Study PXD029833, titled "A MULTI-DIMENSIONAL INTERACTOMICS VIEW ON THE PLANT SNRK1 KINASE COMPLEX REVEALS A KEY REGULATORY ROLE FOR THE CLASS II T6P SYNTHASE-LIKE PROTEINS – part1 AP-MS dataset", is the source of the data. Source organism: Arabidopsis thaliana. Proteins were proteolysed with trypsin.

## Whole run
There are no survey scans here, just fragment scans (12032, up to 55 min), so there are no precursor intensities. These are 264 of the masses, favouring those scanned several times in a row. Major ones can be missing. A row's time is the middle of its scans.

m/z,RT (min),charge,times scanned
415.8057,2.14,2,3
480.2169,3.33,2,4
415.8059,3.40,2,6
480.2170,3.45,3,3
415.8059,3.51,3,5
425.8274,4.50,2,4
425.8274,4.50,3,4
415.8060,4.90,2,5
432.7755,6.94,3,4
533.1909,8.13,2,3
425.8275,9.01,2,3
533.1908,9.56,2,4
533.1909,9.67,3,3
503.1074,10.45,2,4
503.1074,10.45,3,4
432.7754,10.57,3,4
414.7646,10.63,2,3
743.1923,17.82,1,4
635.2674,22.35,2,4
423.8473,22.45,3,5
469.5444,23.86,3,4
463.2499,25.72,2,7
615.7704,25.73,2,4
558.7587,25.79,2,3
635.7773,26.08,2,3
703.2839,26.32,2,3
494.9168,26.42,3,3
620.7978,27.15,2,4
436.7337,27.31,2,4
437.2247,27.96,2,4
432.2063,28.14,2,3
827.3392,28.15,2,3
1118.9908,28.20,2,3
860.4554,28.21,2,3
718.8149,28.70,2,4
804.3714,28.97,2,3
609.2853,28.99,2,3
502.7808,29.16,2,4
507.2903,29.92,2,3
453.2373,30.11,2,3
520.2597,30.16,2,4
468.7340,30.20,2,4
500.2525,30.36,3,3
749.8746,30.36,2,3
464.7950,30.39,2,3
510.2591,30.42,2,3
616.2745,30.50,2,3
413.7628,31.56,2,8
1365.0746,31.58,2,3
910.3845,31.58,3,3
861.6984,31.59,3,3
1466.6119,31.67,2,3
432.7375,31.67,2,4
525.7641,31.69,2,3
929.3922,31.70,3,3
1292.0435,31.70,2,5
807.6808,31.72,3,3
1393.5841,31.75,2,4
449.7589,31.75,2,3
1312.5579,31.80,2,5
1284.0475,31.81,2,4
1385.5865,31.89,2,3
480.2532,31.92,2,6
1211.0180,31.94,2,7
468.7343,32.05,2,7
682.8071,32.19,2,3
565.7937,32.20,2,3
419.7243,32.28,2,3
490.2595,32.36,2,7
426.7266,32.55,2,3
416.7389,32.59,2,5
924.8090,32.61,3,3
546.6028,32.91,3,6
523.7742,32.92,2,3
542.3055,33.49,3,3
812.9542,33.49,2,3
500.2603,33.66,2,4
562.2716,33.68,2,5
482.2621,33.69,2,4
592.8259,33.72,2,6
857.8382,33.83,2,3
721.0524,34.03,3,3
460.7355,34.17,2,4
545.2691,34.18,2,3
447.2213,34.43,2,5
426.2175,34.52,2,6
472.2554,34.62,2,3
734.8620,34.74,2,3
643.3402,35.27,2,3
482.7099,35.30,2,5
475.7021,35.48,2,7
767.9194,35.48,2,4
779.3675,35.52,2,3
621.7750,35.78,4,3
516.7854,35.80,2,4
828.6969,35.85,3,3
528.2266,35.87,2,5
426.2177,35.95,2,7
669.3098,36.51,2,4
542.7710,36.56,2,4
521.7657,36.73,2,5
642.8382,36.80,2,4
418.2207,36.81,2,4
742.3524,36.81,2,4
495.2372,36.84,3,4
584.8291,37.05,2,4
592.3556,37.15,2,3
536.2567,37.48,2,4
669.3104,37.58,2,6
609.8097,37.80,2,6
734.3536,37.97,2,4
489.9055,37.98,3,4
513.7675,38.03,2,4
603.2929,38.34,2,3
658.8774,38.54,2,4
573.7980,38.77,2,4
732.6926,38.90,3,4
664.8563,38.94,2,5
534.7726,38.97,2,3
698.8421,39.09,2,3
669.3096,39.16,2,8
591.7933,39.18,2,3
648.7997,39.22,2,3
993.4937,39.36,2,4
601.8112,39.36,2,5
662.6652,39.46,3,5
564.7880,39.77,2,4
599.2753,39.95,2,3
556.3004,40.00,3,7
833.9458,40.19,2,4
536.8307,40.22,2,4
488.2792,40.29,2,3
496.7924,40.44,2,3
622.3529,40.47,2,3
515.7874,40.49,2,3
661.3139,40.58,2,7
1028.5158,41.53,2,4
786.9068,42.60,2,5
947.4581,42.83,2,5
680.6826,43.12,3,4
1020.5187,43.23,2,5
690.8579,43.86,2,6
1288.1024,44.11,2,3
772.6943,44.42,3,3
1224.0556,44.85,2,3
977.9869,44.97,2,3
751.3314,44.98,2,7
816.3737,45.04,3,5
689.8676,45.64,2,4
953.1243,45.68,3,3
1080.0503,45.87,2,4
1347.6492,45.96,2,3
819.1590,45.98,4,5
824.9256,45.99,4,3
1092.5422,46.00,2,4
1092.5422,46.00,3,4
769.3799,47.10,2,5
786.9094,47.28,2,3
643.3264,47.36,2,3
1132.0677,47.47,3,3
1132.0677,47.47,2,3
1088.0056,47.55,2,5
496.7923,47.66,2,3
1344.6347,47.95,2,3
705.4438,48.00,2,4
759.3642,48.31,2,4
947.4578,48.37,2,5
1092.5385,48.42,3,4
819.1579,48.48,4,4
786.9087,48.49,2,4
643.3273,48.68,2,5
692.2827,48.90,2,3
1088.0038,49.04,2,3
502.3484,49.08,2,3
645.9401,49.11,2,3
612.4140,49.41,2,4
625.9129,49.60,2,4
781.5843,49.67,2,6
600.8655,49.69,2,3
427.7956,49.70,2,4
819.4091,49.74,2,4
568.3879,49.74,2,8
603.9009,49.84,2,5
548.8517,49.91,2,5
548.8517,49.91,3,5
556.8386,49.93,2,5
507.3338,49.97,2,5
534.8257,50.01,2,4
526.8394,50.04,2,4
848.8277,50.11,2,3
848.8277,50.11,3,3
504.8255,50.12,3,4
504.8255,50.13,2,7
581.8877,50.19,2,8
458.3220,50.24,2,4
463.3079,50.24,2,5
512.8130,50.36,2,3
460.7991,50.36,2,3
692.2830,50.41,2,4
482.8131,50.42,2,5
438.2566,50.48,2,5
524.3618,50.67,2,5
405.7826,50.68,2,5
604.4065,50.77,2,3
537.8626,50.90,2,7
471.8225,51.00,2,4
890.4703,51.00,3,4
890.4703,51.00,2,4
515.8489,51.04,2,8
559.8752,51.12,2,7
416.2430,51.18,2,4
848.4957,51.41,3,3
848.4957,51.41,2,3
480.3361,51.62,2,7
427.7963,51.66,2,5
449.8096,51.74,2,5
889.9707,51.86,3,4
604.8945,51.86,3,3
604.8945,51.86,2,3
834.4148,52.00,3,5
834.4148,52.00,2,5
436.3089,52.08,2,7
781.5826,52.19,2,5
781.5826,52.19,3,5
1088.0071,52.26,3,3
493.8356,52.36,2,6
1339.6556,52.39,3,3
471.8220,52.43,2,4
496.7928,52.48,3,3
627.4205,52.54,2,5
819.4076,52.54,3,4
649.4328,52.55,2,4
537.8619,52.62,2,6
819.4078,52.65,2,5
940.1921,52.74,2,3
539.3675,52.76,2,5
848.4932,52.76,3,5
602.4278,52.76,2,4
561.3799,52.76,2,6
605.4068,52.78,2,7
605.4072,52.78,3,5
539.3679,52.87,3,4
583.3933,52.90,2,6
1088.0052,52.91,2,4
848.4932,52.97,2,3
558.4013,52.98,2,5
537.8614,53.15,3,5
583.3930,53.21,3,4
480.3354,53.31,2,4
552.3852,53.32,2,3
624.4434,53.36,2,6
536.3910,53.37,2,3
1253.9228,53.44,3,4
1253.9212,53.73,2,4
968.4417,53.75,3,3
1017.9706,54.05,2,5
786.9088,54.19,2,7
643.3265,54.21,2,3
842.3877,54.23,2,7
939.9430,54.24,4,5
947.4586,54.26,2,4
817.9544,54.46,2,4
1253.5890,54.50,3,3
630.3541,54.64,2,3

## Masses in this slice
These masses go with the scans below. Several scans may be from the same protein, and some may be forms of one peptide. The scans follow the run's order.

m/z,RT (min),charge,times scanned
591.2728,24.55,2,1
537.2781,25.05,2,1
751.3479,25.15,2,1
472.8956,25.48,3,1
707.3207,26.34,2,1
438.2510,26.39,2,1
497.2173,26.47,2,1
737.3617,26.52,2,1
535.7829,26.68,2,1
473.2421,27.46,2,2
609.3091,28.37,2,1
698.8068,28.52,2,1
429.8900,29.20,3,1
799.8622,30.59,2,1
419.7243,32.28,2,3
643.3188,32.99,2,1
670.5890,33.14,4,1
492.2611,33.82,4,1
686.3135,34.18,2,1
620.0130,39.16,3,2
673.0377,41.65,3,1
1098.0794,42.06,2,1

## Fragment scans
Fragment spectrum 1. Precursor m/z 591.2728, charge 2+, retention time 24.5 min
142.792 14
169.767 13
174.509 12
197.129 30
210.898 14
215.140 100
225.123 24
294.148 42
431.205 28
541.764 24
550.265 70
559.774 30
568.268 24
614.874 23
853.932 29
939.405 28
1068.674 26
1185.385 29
Match: ELQNEHHM(+15.99)K
Estimated confidence: 0.99
From: Dihydrolipoyl dehydrogenase 1, chloroplastic (LPD1, A8MS68) (or a close relative)
Labelled peaks: a2 215.140, y2 294.148, y7 939.405, y3 431.205, y4 568.268, b2-H2O 225.123

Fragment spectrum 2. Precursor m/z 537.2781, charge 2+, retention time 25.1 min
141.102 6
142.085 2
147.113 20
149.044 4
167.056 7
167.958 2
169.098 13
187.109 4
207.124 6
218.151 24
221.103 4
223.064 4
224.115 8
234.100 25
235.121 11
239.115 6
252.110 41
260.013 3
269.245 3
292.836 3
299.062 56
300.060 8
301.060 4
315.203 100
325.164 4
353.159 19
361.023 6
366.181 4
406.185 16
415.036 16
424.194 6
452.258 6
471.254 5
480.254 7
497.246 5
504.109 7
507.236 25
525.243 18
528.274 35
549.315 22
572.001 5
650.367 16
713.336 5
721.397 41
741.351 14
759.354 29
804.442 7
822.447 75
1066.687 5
Match: GGHTATPHPAK
Estimated confidence: 0.99
From: Histone deacetylase HDT2 (HDT2, Q56WH4)
Labelled peaks: y3 315.203, y8 822.447, y7 721.397, b3 252.110, prec-H2O 2+ 528.274, b8 759.354, b6-H2O 507.236, b3-H2O 234.100, y2 218.151, y5 549.315, y1 147.113, b4 353.159, b6 525.243, y6 650.367, b5-H2O 406.185, b8-H2O 741.351, int PA 169.098, int PH 235.121, a3 224.115, y9 2+ 480.254, y8-H2O 804.442, int HT 239.115, int PH-CO 207.124, int PA-CO 141.102, y4 452.258, b5 424.194, y9-H2O 2+ 471.254, a6 497.246, a4 325.164, int HT-H2O 221.103

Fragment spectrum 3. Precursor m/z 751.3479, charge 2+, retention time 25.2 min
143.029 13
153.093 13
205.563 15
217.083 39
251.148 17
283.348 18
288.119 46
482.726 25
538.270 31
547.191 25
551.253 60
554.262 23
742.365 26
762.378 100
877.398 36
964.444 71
Match: SEALHSDHHQQGR
Estimated confidence: 0.99
From: Dof zinc finger protein DOF2.5 (DOF2.5, Q9ZPY0)
Labelled peaks: y6 762.378, y8 964.444, y9 2+ 551.253, b3 288.119, b2 217.083, y7 877.398, b5 538.270, y8 2+ 482.726

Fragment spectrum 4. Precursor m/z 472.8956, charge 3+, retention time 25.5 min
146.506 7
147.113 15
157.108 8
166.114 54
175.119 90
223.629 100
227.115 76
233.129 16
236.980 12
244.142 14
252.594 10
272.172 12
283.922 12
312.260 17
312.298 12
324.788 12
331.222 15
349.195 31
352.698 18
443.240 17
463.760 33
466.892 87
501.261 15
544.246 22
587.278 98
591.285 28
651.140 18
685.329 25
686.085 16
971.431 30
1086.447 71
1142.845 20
Match: SRPYSQHDDRR
Estimated confidence: 0.99
From: At3g19650 (At3g19650, Q9LJN1)
Labelled peaks: y3 2+ 223.629, y9 2+ 587.278, y1 175.119, prec-H2O 3+ 466.892, b2-NH3 227.115, b9 1086.447, y2 2+ 166.114, b8 971.431, b5 591.285, y4-NH3 544.246, y2 331.222, b2 244.142, y1-H2O 157.108

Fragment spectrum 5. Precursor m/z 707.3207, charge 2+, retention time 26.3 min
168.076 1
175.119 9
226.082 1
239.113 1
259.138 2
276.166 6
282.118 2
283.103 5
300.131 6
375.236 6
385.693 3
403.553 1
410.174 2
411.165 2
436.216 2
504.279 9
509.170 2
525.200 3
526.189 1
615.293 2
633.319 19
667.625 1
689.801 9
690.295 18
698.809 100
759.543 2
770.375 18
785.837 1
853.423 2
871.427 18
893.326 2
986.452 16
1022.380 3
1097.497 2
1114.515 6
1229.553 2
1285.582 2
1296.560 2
Match: QGNQDTHEEVTR
Estimated confidence: 0.99
From: Protein TONNEAU 1a (TON1A, Q9FQ25)
Labelled peaks: prec-NH3 2+ 698.809, y5 633.319, y7 871.427, y6 770.375, y8 986.452, y4 504.279, y1 175.119, y3 375.236, b3 300.131, y2 276.166, y9 1114.515, b3-NH3 283.103, b5-H2O 525.200, b9-NH3 1022.380, y6 2+ 385.693, b4-NH3 411.165, b8-NH3 893.326, y7-H2O 853.423, y2-NH3 259.138, y9-NH3 1097.497, b3-H2O 282.118, b4-H2O 410.174, y11 1285.582, y7 2+ 436.216, b2-H2O 168.076, b5-NH3 526.189, int TH 239.113

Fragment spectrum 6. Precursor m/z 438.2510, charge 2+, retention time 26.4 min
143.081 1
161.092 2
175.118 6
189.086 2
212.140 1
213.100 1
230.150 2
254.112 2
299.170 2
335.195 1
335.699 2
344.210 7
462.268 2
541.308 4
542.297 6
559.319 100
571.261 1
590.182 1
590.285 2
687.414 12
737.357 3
Match: STKPSSLR
Estimated confidence: 0.99
From: Protein ESSENTIAL FOR POTEXVIRUS ACCUMULATION 1 (EXA1, Q9FMM3)
Labelled peaks: y5 559.319, y6 687.414, y6 2+ 344.210, y1 175.118, y5-NH3 542.297, y5-H2O 541.308, int TK 230.150, y4 462.268, a2 161.092, b3-H2O 299.170, b2 189.086, y6-NH3 2+ 335.699, int TK-H2O 212.140

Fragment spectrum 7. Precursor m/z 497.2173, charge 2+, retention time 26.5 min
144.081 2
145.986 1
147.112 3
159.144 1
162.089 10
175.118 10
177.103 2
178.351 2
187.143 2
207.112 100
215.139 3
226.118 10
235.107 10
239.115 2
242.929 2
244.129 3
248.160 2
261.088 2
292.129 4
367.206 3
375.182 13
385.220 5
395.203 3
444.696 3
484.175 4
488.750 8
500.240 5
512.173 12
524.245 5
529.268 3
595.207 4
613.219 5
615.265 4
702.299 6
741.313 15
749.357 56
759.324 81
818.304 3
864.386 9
Match: SFGSDDHTK
Estimated confidence: 0.99
From: U1-type domain-containing protein (Q8LDC0)
Labelled peaks: a2 207.112, y7 759.324, y7-H2O 741.313, b2 235.107, y6 702.299, y4 500.240, y3 385.220, y5 615.265, b3 292.129, y8-H2O 2+ 444.696, y3-H2O 367.206, y1 147.112, int HT 239.115, y2 248.160

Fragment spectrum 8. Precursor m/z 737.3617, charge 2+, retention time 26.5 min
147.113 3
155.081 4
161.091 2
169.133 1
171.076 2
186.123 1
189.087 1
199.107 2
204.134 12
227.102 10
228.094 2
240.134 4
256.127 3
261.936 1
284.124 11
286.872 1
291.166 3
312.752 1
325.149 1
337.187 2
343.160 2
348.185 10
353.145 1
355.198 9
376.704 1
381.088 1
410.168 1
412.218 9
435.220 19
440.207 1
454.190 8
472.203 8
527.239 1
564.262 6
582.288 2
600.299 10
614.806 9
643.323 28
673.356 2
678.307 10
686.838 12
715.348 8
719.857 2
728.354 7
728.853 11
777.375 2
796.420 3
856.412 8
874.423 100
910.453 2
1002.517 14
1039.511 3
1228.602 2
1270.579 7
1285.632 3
Match: TSGPEKPVNESGSGK
Estimated confidence: 0.99
From: 26S proteasome non-ATPase regulatory subunit 1 homolog A (RPN2A, O48844)
Labelled peaks: y9 874.423, y13 2+ 643.323, y5 435.220, y10 1002.517, y14 2+ 686.838, y2 204.134, int GPE 284.124, prec-NH3 2+ 728.853, y4 348.185, y7 678.307, b6 600.299, int PE 227.102, int PEK 355.198, int GPEK 412.218, y12 2+ 614.806, b5-H2O 454.190, y9-H2O 856.412, b5 472.203, b13 1270.579, prec-H2O 2+ 728.354, y6 564.262, int GP 155.081, y13 1285.632, y3 291.166, b10 1039.511, b8 796.420, y1 147.113, a2 161.091, int PEK-H2O 337.187, y12 1228.602, y8 777.375, b6-H2O 582.288, b4 343.160, b9 910.453, int PE-CO 199.107, b3-H2O 228.094, b2-H2O 171.076, b2 189.087, y2-H2O 186.123, b4-H2O 325.149

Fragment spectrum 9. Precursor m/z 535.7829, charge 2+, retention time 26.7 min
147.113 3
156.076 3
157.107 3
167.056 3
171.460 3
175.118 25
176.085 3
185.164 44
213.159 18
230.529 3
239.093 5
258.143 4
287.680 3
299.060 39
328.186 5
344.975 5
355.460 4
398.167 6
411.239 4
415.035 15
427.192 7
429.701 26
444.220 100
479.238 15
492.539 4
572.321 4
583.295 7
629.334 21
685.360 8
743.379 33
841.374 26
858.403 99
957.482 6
Match: LVDNGKPGDR
Estimated confidence: 0.99
From: DNA replication licensing factor MCM4 (MCM4, Q0WVF5)
Labelled peaks: y4 444.220, y8 858.403, a2 185.164, y7 743.379, y8 2+ 429.701, y8-NH3 841.374, y1 175.118, y6 629.334, b2 213.159, y9 2+ 479.238, y4-NH3 427.192, y9 957.482, b3 328.186, y1-H2O 157.107

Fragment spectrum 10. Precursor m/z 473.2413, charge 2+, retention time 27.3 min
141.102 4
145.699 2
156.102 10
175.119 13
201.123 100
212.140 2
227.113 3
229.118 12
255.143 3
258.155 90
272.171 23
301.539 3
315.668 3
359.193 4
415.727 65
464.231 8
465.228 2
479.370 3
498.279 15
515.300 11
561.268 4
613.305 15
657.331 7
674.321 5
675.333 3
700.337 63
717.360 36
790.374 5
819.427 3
Match: DISDSRPR
Estimated confidence: 0.99
From: GBF-interacting protein 1 N-terminal domain-containing protein (At1g29370, A0A178WAI2)
Labelled peaks: a2 201.123, y4 2+ 258.155, y7 2+ 415.727, y6-NH3 700.337, y6 717.360, y2 272.171, y5-NH3 613.305, y4-NH3 498.279, y1 175.119, b2 229.118, y4 515.300, prec-H2O 2+ 464.231, y5 2+ 315.668, y2-NH3 255.143

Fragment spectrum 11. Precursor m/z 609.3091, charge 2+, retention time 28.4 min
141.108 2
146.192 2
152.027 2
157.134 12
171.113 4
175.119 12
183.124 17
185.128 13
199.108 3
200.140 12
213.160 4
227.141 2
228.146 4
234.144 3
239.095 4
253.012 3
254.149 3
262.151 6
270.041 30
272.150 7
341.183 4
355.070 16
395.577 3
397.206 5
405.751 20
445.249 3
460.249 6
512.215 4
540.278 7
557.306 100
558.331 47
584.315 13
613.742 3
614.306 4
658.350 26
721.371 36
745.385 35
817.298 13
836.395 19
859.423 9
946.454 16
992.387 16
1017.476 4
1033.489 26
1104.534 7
Match: LASSNSTPPTSR
Estimated confidence: 0.99
From: DNA replication licensing factor MCM4 (MCM4, Q0WVF5)
Labelled peaks: y5 557.306, y7 745.385, y6 658.350, y10 1033.489, y9 946.454, b2 185.128, y1 175.119, a2 157.134, y8 859.423, y5-NH3 540.278, y11 1104.534, y2 262.151, y4 460.249, int TPPT 397.206, b4-H2O 341.183, int TP-CO 171.113, b3-H2O 254.149, int TP 199.108

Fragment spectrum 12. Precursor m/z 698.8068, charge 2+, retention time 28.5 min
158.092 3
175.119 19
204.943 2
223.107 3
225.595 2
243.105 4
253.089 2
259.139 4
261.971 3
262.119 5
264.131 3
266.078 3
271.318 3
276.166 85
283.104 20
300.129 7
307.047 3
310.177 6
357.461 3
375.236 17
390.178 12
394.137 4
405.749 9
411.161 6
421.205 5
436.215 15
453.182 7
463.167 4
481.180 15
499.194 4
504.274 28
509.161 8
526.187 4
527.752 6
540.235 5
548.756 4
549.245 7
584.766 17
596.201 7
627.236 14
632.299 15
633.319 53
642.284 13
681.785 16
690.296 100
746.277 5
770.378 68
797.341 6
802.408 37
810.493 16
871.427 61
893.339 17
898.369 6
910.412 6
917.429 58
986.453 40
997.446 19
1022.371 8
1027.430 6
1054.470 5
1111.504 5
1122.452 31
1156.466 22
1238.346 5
Against scan 5, this peptide measures about 17.03 Da lighter. Recurring here: that scan's y2, y3, y4, y5, y6, y7, y7 2+ and y8. Shifted by that mass: that scan's b3 to 283.104.
Match: (-17.03)-QGNQDTHEEVTR
Estimated confidence: 0.99
From: Protein TONNEAU 1a (TON1A, Q9FQ25)
Labelled peaks: prec-NH3 2+ 690.296, y2 276.166, y6 770.378, y7 871.427, y5 633.319, y8 986.453, y4 504.274, b3 283.104, y1 175.119, y3 375.236, b8 893.339, y7 2+ 436.215, b6 627.236, b5-NH3 509.161, b9 1022.371, y9-NH3 2+ 549.245, int GNQ 300.129, b4 411.161, b7-H2O 746.277, y9-H2O 2+ 548.756, y2-NH3 259.139, b5 526.187, b4-NH3 394.137, y1-NH3 158.092, b3-NH3 266.078

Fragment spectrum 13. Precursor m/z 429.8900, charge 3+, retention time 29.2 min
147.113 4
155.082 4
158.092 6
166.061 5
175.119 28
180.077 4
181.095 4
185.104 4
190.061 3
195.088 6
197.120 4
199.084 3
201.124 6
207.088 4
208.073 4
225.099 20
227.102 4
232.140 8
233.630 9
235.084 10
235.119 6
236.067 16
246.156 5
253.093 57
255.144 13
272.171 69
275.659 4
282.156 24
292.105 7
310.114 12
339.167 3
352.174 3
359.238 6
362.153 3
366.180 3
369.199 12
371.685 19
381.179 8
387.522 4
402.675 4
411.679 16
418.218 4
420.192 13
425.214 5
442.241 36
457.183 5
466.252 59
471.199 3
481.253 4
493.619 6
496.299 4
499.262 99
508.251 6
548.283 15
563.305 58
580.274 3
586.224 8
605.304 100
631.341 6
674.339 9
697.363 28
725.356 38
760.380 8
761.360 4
Match: RGLDGPEPPHGR
Estimated confidence: 0.99
From: RNA-binding protein-like protein (At4g28990, F4JM55)
Labelled peaks: b5 499.262, y4 466.252, y5 563.305, b7 725.356, b4 442.241, a7 697.363, y1 175.119, y5 2+ 282.156, y3 369.199, y6-H2O 674.339, y4 2+ 233.630, int GPEP 381.179, y2 232.140, int PH 235.119, y1-NH3 158.092, int HG 195.088, b4-NH3 425.214, int PE 227.102, b5-H2O 481.253, y3 2+ 185.104, int GP 155.082, y3-NH3 352.174
Apparently also in the isolation window: DHGFEPR (2+, m/z 429.20): b2 253.093, y2 272.171, b3 310.114, b4 457.183, y4 548.283, b5 586.224, y5 605.304

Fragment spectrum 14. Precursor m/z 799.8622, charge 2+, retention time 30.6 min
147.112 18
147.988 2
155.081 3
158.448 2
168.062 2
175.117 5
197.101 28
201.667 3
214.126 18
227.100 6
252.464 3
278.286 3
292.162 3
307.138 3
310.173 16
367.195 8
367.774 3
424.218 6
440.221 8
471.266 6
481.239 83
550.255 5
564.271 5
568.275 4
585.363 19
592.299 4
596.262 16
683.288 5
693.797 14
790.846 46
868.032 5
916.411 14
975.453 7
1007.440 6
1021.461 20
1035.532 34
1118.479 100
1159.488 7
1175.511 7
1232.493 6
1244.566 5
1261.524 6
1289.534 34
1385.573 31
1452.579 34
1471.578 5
Match: GRPEAGSFNSN(+0.98)GGGYK
Estimated confidence: 0.99
From: Zinc finger CCCH domain-containing protein 36 (At3g12130, Q9C7C3)
Labelled peaks: b11 1118.479, y5 481.239, prec-H2O 2+ 790.846, b15 1452.579, b14 1289.534, y14 1385.573, b2-NH3 197.101, b2 214.126, y1 147.112, y6 596.262, y2 310.173, b9 916.411, b4 440.221, y3 367.195, b12 1175.511, y12 1159.488, int PE 227.100, y4 424.218, b13 1232.493, y7 683.288, b6 568.275, y2-H2O 292.162

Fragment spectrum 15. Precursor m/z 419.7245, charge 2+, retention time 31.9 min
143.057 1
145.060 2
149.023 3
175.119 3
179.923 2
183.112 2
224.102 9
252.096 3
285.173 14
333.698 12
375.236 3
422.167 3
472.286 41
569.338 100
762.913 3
Match: DGPPPSLR
Estimated confidence: 0.99
From: RNA-binding protein-like protein (At4g28990, F4JM55)
Labelled peaks: y5 569.338, y4 472.286, y5 2+ 285.173, y6 2+ 333.698, b3-H2O 252.096, y1 175.119, y3 375.236, a2 145.060

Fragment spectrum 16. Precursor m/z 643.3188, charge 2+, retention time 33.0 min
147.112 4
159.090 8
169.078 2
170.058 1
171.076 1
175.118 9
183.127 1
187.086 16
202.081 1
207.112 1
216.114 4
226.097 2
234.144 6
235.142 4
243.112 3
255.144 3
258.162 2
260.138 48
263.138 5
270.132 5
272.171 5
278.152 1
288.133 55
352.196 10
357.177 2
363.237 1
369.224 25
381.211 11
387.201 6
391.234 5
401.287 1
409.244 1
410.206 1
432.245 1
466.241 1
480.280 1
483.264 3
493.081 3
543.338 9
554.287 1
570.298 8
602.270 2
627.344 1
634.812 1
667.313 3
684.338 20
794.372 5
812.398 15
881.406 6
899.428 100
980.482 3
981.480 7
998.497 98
Match: TWVSQNSNPPR
Estimated confidence: 0.99
From: Protein SUPPRESSOR OF GENE SILENCING 3 (SGS3, Q9LDX1)
Labelled peaks: y8 899.428, y9 998.497, b2 288.133, a2 260.138, y3 369.224, y6 684.338, y7 812.398, y3-NH3 352.196, y1 175.118, imm W 159.090, y5 570.298, b3 387.201, y2 272.171, y9-H2O 980.482, y4 483.264, y6-NH3 667.313, y2-NH3 255.144, int NS 202.081, y4-NH3 466.241

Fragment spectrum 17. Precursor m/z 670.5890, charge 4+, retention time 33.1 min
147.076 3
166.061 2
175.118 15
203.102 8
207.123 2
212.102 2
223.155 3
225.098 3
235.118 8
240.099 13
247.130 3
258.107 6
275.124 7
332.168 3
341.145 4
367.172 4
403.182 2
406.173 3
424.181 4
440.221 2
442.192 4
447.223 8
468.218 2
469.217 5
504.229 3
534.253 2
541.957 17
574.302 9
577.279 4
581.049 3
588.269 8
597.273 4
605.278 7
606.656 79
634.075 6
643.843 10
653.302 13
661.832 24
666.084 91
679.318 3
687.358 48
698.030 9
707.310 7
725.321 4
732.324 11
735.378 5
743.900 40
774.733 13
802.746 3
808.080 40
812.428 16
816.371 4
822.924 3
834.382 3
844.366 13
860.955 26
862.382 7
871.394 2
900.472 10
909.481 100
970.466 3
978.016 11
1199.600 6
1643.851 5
Match: EQTTQHHPPHISSLVVRPSGSNDR
Estimated confidence: 0.90
From: RNA-binding protein-like protein (At4g28990, F4JM55)
Labelled peaks: y17 2+ 909.481, prec-H2O 4+ 666.084, y17 3+ 606.656, y13 2+ 687.358, y22 3+ 808.080, y14 2+ 743.900, y16 2+ 860.955, y15 3+ 541.957, y15 2+ 812.428, y1 175.118, b7-H2O 844.366, b2-H2O 240.099, y7 732.324, y18 2+ 978.016, y17-H2O 2+ 900.472, y12 2+ 643.843, y19 3+ 698.030, y16 3+ 574.302, int TT 203.102, int HP 235.118, b7 862.382, int HH 275.124, b6-H2O 707.310, b2 258.107, b3-H2O 341.145, b10 2+ 597.273, b6 725.321, int TQH 367.172, b4-H2O 442.192, a7 834.382, int TQHH 504.229, int HH-CO 247.130, y21 4+ 581.049, int HPP 332.168, y9-NH3 970.466, int TTQH 468.218, int QHH 403.182, y8-NH3 871.394, int HP-CO 207.123

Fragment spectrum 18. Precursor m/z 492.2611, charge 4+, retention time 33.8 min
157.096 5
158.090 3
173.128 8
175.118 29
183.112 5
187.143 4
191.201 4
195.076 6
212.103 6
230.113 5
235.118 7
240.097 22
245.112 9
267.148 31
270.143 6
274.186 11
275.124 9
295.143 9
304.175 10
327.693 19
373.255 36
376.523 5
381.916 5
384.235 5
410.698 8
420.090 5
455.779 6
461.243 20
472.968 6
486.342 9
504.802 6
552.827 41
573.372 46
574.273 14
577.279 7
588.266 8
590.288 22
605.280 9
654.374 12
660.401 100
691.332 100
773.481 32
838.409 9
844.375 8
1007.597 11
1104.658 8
Relative to scan 17, this peptide measures about 713.31 Da lighter. The peaks in common include scan 17's y1. Shifted by that mass, divided by the ion's charge: that scan's y15 2+ to 455.779 (y8 2+ here), y17 2+ to 552.827 (y10 2+ here).
Match: EQTTQHHPPHISSLVVR
Estimated confidence: 0.99
From: RNA-binding protein-like protein (At4g28990, F4JM55)
Labelled peaks: y6 660.401, y5 573.372, y10 2+ 552.827, y3 373.255, y7 773.481, y1 175.118, b2-H2O 240.097, y2 274.186, y9 1007.597, y4 486.342, b15-NH3 2+ 838.409, int HH 275.124, b5 588.266, b7-H2O 844.375, y10 1104.658, int HP 235.118, y8 2+ 455.779, a2 230.113, y1-NH3 158.090

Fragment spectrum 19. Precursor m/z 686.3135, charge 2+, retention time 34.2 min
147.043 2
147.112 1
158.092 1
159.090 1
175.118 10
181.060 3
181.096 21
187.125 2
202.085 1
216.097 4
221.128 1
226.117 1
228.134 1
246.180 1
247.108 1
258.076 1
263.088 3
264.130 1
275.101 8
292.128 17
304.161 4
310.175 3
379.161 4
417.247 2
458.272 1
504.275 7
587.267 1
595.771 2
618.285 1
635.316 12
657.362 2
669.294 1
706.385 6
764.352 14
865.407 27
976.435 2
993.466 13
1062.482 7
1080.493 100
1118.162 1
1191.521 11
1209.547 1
Match: YQSQTEMSLER
Estimated confidence: 0.99
From: GBF-interacting protein 1 N-terminal domain-containing protein (At1g29370, A0A178WAI2)
Labelled peaks: y9 1080.493, y7 865.407, b2 292.128, y6 764.352, y8 993.466, y5 635.316, y10-NH3 1191.521, y1 175.118, b2-NH3 275.101, y4 504.275, y9-H2O 1062.482, y2 304.161, int QS 216.097, b3 379.161, y10-H2O 2+ 595.771, y8-NH3 976.435, y3 417.247, y5-NH3 618.285, y1-NH3 158.092, a2 264.130

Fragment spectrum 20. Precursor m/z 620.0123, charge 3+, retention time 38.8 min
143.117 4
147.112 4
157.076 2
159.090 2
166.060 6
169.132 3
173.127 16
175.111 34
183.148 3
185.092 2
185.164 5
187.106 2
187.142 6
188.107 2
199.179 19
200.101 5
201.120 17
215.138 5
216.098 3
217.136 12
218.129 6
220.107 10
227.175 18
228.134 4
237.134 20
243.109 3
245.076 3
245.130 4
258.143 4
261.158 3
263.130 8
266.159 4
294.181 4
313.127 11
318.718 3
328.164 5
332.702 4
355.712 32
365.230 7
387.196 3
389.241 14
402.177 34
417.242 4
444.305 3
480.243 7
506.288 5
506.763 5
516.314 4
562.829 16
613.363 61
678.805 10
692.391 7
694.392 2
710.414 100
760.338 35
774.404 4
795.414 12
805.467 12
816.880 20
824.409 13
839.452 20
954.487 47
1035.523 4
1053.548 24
Match: VHKPMVIVDEPPVIER
Estimated confidence: 0.99
From: a variant or close relative of FCS-Like Zinc finger 13 (FLZ13, Q8GRN0)
Labelled peaks: y6 710.414, y5 613.363, y8 954.487, y6 2+ 355.712, y9 1053.548, y7 839.452, b2 237.134, b7 805.467, b6 692.391, b3 365.230, int HK 266.159, y3 417.242, y4 516.314, int PPV 294.181, int DE 245.076

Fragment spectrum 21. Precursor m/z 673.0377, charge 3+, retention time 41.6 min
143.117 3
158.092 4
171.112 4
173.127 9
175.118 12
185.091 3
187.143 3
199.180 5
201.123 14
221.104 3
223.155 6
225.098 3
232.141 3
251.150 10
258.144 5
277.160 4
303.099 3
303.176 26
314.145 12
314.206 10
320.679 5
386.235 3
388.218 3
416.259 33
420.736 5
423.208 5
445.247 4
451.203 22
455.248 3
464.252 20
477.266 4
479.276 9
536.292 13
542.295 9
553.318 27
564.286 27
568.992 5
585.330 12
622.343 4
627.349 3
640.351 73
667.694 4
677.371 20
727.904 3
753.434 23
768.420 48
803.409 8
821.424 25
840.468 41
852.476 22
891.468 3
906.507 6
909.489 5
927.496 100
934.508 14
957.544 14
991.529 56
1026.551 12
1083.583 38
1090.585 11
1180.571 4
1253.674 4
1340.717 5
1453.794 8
Match: NAQHLLSGLGVSSLSHIAGR
Estimated confidence: 0.99
From: Ubiquitin-like domain-containing protein (Q9FH07)
Labelled peaks: y9 927.496, y6 640.351, b10 991.529, y8 840.468, y11 1083.583, y4 416.259, b5 564.286, y5 553.318, y3 303.176, b8 821.424, y7 753.434, b4 451.203, y17 2+ 852.476, b6 677.371, y9 2+ 464.252, b9 934.508, int LS 201.123, y5-NH3 536.292, b3 314.145, y1 175.118, b11 1090.585, int HL 251.150, int LLS 314.206, int LS-CO 173.127, y11 2+ 542.295, b8-H2O 803.409, y15 1453.794, int HL-CO 223.155, a9 906.507, y14 1340.717, a4 423.208, y9-H2O 909.489, int LSG 258.144, y6 2+ 320.679, y8 2+ 420.736, a2 158.092, int GL 171.112, y5 2+ 277.160, y6-H2O 622.343, int SH 225.098, y2 232.141, int GL-CO 143.117, y13 2+ 627.349, y9-H2O 2+ 455.248

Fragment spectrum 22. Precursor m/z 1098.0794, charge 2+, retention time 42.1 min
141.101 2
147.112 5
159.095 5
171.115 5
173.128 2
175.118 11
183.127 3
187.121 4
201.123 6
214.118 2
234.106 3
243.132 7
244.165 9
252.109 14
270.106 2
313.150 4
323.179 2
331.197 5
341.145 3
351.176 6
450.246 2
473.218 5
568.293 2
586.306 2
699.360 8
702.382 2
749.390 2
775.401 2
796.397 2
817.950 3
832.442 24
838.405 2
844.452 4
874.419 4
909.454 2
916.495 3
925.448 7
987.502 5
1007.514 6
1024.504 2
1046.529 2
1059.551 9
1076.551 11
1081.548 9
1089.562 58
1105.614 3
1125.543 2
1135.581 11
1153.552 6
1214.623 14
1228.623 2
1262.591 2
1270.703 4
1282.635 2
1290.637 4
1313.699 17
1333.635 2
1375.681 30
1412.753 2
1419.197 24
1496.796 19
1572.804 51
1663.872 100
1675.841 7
Match: NVQGGSRPEVEQLVQGLAGTR
Estimated confidence: 0.90
From: a variant or close relative of Protein SUPPRESSOR OF GENE SILENCING 3 (SGS3, Q9LDX1)
Labelled peaks: prec-NH3 2+ 1089.562, y14 1496.796, y1 175.118, b7 699.360, b9 925.448, b11 1153.552, y12 1270.703, y15-H2O 2+ 817.950, b10 1024.504, b8 796.397, y7 702.382, b2 214.118

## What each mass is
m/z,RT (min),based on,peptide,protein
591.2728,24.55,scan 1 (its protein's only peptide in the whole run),ELQNEHHM(+15.99)K,LPD1 (or a close relative) (rests on one peptide)
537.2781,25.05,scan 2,GGHTATPHPAK,HDT2
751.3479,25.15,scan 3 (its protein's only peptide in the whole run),SEALHSDHHQQGR,DOF2.5 (rests on one peptide)
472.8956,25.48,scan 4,SRPYSQHDDRR,At3g19650 (Q9LJN1)
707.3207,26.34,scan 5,QGNQDTHEEVTR,TON1A
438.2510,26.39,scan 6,STKPSSLR,EXA1
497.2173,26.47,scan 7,SFGSDDHTK,U1-type domain-containing protein (Q8LDC0)
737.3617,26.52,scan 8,TSGPEKPVNESGSGK,RPN2A
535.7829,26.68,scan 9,LVDNGKPGDR,MCM4
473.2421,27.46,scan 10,DISDSRPR,GBF-interacting protein 1 N-terminal domain-containing protein (A0A178WAI2)
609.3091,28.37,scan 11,LASSNSTPPTSR,MCM4
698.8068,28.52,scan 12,(-17.03)-QGNQDTHEEVTR,TON1A
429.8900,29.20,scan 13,RGLDGPEPPHGR,RNA-binding protein-like protein (F4JM55)
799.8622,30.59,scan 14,GRPEAGSFNSN(+0.98)GGGYK,At3g12130
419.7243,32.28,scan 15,DGPPPSLR,RNA-binding protein-like protein (F4JM55)
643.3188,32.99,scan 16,TWVSQNSNPPR,SGS3
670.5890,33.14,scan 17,EQTTQHHPPHISSLVVRPSGSNDR,RNA-binding protein-like protein (F4JM55)
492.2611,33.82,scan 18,EQTTQHHPPHISSLVVR,RNA-binding protein-like protein (F4JM55)
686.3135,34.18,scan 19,YQSQTEMSLER,GBF-interacting protein 1 N-terminal domain-containing protein (A0A178WAI2)
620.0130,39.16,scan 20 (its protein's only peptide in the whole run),VHKPMVIVDEPPVIER,a variant or close relative of FLZ13 (rests on one peptide)
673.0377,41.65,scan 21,NAQHLLSGLGVSSLSHIAGR,Ubiquitin-like domain-containing protein (Q9FH07)
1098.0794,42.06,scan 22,NVQGGSRPEVEQLVQGLAGTR,a variant or close relative of SGS3

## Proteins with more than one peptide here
- Scans 9 and 11: 2 peptides of DNA replication licensing factor MCM4 (MCM4, Q0WVF5). These scans cover residues 59-70 and 346-355 of its 847 residues.
- Scans 10 and 19: 2 peptides of GBF-interacting protein 1 N-terminal domain-containing protein (At1g29370, A0A178WAI2). These scans cover residues 78-85 and 792-802 of its 831 residues.
- Scans 13, 15, 17 and 18: 4 peptides of RNA-binding protein-like protein (At4g28990, F4JM55). These scans cover residues 7-30, 177-188 and 353-360 of its 395 residues.
- Scans 16 and 22: 2 peptides of Protein SUPPRESSOR OF GENE SILENCING 3 (SGS3, Q9LDX1) or of its close relatives.